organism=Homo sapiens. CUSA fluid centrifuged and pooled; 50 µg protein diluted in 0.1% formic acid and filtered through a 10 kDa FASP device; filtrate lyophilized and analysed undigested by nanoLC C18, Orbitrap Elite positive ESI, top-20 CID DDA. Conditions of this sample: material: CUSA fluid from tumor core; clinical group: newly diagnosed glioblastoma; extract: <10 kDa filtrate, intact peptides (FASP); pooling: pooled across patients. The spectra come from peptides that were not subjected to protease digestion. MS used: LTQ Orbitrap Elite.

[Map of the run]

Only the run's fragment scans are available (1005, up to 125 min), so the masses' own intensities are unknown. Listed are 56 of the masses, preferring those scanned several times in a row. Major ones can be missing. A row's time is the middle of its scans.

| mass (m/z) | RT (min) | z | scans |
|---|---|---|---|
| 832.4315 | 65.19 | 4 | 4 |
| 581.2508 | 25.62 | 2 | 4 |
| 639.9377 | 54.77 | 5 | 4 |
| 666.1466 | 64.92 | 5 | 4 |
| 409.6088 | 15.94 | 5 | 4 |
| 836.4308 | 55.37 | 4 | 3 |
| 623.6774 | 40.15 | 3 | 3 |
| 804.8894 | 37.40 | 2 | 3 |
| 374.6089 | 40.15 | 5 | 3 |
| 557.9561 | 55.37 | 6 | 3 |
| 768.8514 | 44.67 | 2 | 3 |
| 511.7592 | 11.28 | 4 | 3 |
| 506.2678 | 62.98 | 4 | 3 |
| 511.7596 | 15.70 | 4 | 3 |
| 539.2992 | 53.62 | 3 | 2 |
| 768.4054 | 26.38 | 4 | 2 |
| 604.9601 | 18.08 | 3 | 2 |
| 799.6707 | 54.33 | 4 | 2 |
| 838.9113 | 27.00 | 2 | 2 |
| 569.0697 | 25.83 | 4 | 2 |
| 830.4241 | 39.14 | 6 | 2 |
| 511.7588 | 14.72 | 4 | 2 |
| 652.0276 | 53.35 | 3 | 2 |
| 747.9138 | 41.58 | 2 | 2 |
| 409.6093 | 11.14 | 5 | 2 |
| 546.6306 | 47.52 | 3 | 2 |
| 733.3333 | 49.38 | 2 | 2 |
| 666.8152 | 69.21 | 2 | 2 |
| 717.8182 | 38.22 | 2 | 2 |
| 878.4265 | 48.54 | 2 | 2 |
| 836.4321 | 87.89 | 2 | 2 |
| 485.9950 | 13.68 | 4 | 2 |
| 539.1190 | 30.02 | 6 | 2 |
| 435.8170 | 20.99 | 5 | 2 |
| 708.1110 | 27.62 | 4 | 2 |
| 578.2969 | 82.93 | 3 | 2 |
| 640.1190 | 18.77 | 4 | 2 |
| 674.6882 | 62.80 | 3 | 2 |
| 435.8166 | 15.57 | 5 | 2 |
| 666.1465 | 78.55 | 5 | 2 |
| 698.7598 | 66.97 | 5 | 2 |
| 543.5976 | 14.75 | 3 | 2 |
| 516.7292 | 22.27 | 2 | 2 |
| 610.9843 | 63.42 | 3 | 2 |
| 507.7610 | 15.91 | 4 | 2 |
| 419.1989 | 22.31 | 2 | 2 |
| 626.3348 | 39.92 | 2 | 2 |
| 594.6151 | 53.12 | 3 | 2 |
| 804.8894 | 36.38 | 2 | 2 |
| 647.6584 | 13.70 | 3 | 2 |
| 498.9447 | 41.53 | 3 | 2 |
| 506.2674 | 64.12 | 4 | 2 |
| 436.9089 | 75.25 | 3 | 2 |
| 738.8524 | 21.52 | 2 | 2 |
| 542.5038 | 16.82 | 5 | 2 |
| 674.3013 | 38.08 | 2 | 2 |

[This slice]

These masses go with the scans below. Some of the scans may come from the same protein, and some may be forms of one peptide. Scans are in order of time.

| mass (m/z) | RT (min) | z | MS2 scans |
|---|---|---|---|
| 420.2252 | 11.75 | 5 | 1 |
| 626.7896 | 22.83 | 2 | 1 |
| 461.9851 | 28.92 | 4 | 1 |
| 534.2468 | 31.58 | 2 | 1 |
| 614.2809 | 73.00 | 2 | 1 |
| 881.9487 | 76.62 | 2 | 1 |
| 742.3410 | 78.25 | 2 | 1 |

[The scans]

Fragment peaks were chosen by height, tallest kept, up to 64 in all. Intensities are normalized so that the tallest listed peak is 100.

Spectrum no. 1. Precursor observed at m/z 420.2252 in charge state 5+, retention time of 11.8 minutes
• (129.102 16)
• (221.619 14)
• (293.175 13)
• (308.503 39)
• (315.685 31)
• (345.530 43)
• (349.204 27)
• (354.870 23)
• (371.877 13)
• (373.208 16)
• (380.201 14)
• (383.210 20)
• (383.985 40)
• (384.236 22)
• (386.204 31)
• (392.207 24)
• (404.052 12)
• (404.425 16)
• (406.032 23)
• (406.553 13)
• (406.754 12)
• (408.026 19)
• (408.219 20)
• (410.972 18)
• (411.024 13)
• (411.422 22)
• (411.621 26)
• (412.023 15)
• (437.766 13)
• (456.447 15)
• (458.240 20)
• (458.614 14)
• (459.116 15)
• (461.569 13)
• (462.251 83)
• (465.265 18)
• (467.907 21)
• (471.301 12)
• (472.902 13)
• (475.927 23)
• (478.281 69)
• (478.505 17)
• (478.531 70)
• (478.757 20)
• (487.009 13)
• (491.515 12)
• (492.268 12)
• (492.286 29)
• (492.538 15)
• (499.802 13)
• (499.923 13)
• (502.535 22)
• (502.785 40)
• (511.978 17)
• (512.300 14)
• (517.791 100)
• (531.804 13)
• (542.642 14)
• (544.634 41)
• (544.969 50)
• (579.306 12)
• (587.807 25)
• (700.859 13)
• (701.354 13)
Ions assigned: 349.204 is y6^2 | 462.251 is y8^2 | 308.503 is y8^3 | 499.923 is y13^3 | 471.301 is b4 | 587.807 is b10^2 | 392.207 is b10^3 | 700.859 is b12^2 | 701.354 is b12^2 13C
Potential peptides:
* SVRKESKEETPEVTKVNH [0.60]
Protein: Microtubule-associated protein 1B (MAP1B, P46821), if the peptide is right

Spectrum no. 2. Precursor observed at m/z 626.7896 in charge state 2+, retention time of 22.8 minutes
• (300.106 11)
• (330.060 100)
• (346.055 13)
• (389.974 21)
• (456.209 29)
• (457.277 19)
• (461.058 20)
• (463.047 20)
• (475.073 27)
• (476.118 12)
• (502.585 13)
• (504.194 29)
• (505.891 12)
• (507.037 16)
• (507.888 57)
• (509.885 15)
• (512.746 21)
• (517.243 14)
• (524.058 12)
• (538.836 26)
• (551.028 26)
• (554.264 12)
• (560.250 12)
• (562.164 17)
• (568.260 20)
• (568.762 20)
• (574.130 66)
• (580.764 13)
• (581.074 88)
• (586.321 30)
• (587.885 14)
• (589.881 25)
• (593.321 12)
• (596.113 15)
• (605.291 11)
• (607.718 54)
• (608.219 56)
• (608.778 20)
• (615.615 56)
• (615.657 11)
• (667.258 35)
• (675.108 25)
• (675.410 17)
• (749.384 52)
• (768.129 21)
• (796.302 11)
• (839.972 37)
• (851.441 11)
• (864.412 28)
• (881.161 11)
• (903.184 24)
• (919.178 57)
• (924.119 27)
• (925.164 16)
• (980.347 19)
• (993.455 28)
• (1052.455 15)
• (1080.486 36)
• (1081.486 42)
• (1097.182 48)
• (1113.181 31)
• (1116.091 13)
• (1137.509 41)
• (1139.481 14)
Ions assigned: 504.194 is y5 | 667.258 is y6 | 796.302 is y7 | 1052.455 is y9 | 1139.481 is y10 | 457.277 is b4 | 586.321 is b5 | 749.384 is b6 | 864.412 is b7 | 993.455 is b8 | 1080.486 is b9 | 1137.509 is b10 | 560.250 is b10-18^2 | 1081.486 is b9 13C
Potential peptides:
* ISKQEYDESGP [0.99]
Protein: Actin, cytoplasmic 1 (ACTB, P60709) (or a close relative)

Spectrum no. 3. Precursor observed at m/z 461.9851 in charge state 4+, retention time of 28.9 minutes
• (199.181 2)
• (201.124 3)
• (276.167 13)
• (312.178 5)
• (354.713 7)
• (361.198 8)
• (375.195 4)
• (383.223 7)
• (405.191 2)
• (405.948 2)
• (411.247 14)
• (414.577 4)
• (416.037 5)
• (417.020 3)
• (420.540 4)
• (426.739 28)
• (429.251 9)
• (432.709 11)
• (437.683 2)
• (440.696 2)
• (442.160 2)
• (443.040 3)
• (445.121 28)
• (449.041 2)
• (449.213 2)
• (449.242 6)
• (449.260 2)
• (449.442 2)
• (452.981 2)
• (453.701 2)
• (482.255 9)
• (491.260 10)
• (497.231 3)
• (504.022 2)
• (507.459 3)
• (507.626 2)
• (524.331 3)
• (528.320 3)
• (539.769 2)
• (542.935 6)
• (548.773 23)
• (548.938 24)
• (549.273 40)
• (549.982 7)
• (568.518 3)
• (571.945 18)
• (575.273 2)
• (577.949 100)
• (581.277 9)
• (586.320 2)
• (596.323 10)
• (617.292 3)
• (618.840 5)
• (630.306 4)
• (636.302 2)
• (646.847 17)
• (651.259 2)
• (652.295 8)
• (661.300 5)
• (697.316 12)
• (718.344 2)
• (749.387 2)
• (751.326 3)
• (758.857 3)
Ions assigned: 312.178 is y2 | 411.247 is y3 | 524.331 is y4 | 354.713 is y6^2 | 383.223 is y7^2 | 426.739 is y8^2 | 491.260 is y9^2 | 548.773 is y10^2 | 630.306 is y11^2 | 420.540 is y11^3 | 758.857 is y13^2 | 548.938 is y14^3 | 577.949 is y15^3 | 201.124 is b2 | 586.320 is b5 | 749.387 is b6 | 375.195 is b6^2 | 432.709 is b7^2 | 497.231 is b8^2 | 661.300 is b12^2 | 482.255 is y9-18^2 | 539.769 is y10-18^2 | 652.295 is b12-18^2 | 549.273 is y14^3 13C
Potential peptides:
* ISKQEYDESGPSIVHR [0.99]
Protein: Actin, cytoplasmic 1 (ACTB, P60709) (or a close relative)

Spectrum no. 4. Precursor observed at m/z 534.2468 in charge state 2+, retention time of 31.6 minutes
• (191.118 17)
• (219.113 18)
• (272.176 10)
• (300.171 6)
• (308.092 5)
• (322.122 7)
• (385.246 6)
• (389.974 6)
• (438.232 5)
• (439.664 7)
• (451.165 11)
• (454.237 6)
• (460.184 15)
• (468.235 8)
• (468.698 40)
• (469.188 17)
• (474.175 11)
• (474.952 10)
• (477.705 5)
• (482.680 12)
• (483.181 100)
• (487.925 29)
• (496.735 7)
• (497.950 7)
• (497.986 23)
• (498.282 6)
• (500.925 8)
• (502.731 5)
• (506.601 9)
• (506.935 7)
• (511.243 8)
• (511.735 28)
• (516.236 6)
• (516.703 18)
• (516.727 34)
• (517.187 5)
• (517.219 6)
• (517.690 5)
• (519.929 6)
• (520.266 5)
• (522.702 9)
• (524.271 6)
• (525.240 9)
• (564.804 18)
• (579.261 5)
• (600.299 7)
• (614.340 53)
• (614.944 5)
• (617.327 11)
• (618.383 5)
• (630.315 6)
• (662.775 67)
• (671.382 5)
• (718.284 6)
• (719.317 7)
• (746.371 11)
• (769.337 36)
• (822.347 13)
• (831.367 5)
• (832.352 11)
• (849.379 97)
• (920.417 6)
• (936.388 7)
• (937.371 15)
Ions assigned: 617.327 is y5 | 746.371 is y6 | 849.379 is y7 | 920.417 is y8 | 219.113 is b2 | 322.122 is b3 | 451.165 is b4 | 579.261 is b5 | 822.347 is b7 | 936.388 is b8 | 468.698 is b8^2 | 600.299 is y5-17 | 831.367 is y7-18 | 832.352 is y7-17 | 460.184 is b8-17^2 | 191.118 is a2 | 525.240 is precursor-18^2
Potential peptides:
* FACEKNENL [0.99]
Protein: UV excision repair protein RAD23 homolog A (RAD23A, P54725) (or a close relative)

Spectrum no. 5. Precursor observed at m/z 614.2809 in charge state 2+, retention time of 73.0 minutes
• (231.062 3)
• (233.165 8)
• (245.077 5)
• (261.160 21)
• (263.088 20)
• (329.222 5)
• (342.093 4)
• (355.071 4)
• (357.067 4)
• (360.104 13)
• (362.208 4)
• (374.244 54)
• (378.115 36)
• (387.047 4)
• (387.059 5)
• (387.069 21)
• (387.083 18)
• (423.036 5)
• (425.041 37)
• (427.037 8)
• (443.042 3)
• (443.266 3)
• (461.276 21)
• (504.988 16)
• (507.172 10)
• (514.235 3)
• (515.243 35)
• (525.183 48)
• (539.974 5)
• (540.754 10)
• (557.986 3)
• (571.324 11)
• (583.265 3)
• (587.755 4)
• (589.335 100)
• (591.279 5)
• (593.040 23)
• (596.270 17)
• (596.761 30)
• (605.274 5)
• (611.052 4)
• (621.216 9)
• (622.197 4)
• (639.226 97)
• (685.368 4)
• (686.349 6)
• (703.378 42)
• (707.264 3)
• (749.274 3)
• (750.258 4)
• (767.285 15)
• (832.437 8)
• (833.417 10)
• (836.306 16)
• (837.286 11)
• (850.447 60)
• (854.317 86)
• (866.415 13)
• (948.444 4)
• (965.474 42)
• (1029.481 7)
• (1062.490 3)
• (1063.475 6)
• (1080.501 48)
Ions assigned: 263.088 is y2 | 378.115 is y3 | 525.183 is y4 | 639.226 is y5 | 767.285 is y6 | 854.317 is y7 | 261.160 is b2 | 374.244 is b3 | 461.276 is b4 | 589.335 is b5 | 703.378 is b6 | 850.447 is b7 | 965.474 is b8 | 1080.501 is b9 | 245.077 is y2-18 | 360.104 is y3-18 | 507.172 is y4-18 | 621.216 is y5-18 | 622.197 is y5-17 | 749.274 is y6-18 | 750.258 is y6-17 | 836.306 is y7-18 | 837.286 is y7-17 | 443.266 is b4-18 | 571.324 is b5-18 | 685.368 is b6-18 | 686.349 is b6-17 | 832.437 is b7-18 | 833.417 is b7-17 | 948.444 is b8-17 | 1062.490 is b9-18 | 1063.475 is b9-17 | 233.165 is a2 | 605.274 is precursor-18^2 | 231.062 is DD internal
Potential peptides:
* FLLSQNFDDE [0.95]
* LFLSQNFDDE [0.05]
Two adjacent residues could be the other way round.
Protein: UV excision repair protein RAD23 homolog A (RAD23A, P54725)

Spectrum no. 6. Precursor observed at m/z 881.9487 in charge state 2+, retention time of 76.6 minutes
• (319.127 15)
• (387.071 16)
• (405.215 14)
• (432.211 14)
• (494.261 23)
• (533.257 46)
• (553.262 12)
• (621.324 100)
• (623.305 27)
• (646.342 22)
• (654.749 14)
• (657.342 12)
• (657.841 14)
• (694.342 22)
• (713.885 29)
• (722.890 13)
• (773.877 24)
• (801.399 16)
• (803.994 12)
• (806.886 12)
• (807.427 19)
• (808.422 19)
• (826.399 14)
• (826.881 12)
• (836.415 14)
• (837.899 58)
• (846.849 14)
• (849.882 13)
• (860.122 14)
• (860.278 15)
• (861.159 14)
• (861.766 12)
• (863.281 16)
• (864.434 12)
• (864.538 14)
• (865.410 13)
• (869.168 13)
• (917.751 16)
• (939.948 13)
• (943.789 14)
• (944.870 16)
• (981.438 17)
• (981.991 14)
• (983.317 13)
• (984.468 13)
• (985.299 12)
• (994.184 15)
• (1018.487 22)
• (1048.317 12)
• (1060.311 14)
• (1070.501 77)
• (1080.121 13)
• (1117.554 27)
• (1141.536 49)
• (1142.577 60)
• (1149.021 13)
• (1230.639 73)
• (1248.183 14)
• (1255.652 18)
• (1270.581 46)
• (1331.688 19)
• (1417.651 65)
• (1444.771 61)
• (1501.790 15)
Ions assigned: 319.127 is y3 | 432.211 is y4 | 533.257 is y5 | 646.342 is y6 | 1142.577 is y11 | 1255.652 is y12 | 621.324 is b5 | 1018.487 is b9 | 1117.554 is b10 | 1230.639 is b11 | 1331.688 is b12 | 1444.771 is b13 | 722.890 is b13^2 | 1501.790 is b14 | 808.422 is b15^2 | 657.342 is b12-18^2 | 713.885 is b13-18^2 | 657.841 is b12-18^2 13C
Potential peptides:
* KSYELPDGQVITIGNE [0.99]
Protein: Actin, cytoplasmic 1 (ACTB, P60709) (or a close relative)

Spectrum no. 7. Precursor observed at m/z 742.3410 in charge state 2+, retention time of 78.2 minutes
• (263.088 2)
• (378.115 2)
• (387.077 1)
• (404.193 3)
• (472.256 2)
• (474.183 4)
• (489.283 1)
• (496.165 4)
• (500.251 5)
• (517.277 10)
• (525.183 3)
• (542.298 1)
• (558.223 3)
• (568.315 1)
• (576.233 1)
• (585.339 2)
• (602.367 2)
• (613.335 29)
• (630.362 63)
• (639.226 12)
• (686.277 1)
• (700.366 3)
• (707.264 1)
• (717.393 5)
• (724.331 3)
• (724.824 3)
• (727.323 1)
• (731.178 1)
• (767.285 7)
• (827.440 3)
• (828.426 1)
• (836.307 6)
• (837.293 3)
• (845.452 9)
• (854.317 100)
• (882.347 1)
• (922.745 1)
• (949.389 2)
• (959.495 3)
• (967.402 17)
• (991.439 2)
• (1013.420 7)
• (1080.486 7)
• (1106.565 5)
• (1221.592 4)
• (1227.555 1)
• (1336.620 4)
Relative to scan 5, the neutral mass is about 256.12 Da heavier. The peaks in common include that scan's y2, y3, y4, y5, y6 and y7. Moved by the same mass: that scan's b2 to 517.277 (b5 here), b3 to 630.362 (b6 here), b4 to 717.393 (b7 here), b5 to 845.452 (b8 here), b6 to 959.495 (b9 here).
Ions assigned: 263.088 is y2 | 378.115 is y3 | 525.183 is y4 | 639.226 is y5 | 767.285 is y6 | 854.317 is y7 | 967.402 is y8 | 1080.486 is y9 | 1227.555 is y10 | 404.193 is b4 | 517.277 is b5 | 630.362 is b6 | 717.393 is b7 | 845.452 is b8 | 959.495 is b9 | 1106.565 is b10 | 1221.592 is b11 | 1336.620 is b12 | 836.307 is y7-18 | 837.293 is y7-17 | 949.389 is y8-18 | 500.251 is b5-17 | 613.335 is b6-17 | 700.366 is b7-17 | 827.440 is b8-18 | 828.426 is b8-17 | 489.283 is a5 | 602.367 is a6
Potential peptides:
* AANFLLSQNFDDE [0.99]
Protein: UV excision repair protein RAD23 homolog A (RAD23A, P54725)

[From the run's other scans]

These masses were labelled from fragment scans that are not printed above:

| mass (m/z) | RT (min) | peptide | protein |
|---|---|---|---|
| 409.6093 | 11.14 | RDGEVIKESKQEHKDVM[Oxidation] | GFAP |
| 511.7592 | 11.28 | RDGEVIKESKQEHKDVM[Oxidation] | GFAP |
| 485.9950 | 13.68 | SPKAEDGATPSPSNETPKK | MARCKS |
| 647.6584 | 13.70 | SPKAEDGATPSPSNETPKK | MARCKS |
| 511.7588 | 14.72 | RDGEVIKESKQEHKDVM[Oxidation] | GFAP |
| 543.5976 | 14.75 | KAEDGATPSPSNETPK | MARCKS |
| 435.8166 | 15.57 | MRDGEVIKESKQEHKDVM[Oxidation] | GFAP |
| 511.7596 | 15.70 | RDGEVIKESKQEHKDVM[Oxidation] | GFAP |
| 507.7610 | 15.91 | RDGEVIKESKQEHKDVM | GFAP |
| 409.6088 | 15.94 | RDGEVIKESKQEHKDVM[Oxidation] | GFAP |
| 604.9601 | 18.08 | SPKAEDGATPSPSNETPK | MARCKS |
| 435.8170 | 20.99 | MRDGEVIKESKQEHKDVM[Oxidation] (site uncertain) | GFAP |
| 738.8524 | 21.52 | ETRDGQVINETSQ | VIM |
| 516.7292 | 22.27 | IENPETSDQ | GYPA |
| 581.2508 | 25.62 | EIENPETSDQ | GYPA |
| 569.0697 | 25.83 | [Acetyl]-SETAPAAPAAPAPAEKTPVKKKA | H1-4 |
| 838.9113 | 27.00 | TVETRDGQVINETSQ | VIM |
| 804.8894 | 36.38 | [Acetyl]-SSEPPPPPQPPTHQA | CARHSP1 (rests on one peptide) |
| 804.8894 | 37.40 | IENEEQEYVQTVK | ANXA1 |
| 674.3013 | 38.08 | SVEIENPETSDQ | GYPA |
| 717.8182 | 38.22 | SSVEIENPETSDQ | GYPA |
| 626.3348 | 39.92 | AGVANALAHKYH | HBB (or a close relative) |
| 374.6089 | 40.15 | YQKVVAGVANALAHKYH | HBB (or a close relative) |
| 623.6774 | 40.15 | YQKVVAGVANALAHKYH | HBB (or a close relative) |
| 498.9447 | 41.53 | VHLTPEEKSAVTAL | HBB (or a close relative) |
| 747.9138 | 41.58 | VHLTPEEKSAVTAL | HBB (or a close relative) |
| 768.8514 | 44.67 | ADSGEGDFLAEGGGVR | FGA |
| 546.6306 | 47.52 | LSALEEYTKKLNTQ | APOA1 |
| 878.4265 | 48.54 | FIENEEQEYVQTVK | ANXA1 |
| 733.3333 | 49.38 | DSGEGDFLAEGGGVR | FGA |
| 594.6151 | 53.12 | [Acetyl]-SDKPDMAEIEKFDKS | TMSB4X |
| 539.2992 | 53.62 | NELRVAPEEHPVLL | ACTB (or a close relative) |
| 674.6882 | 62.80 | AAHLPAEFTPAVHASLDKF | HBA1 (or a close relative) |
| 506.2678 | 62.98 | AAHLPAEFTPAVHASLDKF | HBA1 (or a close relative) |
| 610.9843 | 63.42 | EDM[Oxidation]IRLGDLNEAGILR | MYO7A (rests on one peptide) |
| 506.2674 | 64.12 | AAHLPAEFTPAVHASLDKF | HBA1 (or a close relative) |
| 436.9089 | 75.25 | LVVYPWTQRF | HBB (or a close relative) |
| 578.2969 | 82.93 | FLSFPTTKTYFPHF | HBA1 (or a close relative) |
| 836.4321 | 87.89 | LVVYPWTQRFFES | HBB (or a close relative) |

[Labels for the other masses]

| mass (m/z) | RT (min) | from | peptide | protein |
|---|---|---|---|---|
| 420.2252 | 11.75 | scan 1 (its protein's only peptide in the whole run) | SVRKESKEETPEVTKVNH (uncertain) | MAP1B, if the peptide is right (rests on one peptide) |
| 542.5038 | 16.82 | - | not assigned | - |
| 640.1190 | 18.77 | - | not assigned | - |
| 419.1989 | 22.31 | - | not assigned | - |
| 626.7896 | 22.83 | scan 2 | ISKQEYDESGP | ACTB (or a close relative) |
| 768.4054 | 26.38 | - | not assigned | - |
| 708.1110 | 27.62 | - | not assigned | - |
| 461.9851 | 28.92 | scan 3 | ISKQEYDESGPSIVHR | ACTB (or a close relative) |
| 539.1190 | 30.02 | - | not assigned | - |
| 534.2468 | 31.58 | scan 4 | FACEKNENL | RAD23A (or a close relative) |
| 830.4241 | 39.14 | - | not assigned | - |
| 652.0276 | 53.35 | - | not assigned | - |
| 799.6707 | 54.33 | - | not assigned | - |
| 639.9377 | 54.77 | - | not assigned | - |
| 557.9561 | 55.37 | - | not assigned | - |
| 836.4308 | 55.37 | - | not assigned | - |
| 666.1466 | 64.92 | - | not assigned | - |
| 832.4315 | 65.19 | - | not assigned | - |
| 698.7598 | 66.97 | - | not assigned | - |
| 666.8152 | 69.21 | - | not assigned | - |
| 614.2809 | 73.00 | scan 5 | FLLSQNFDDE | RAD23A |
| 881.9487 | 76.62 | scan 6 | KSYELPDGQVITIGNE | ACTB (or a close relative) |
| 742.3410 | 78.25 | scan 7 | AANFLLSQNFDDE | RAD23A |
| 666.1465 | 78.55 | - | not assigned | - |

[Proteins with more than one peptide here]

- Scans 2, 3 and 6: 3 peptides of Actin, cytoplasmic 1 (ACTB, P60709). These scans cover residues 238-253 and 357-372 of its 375 residues. Each could also come from a close relative.
- Scans 4, 5 and 7: 3 peptides of UV excision repair protein RAD23 homolog A (RAD23A, P54725). These scans cover residues 342-363 of its 363 residues. 1 of the peptides could also come from a close relative.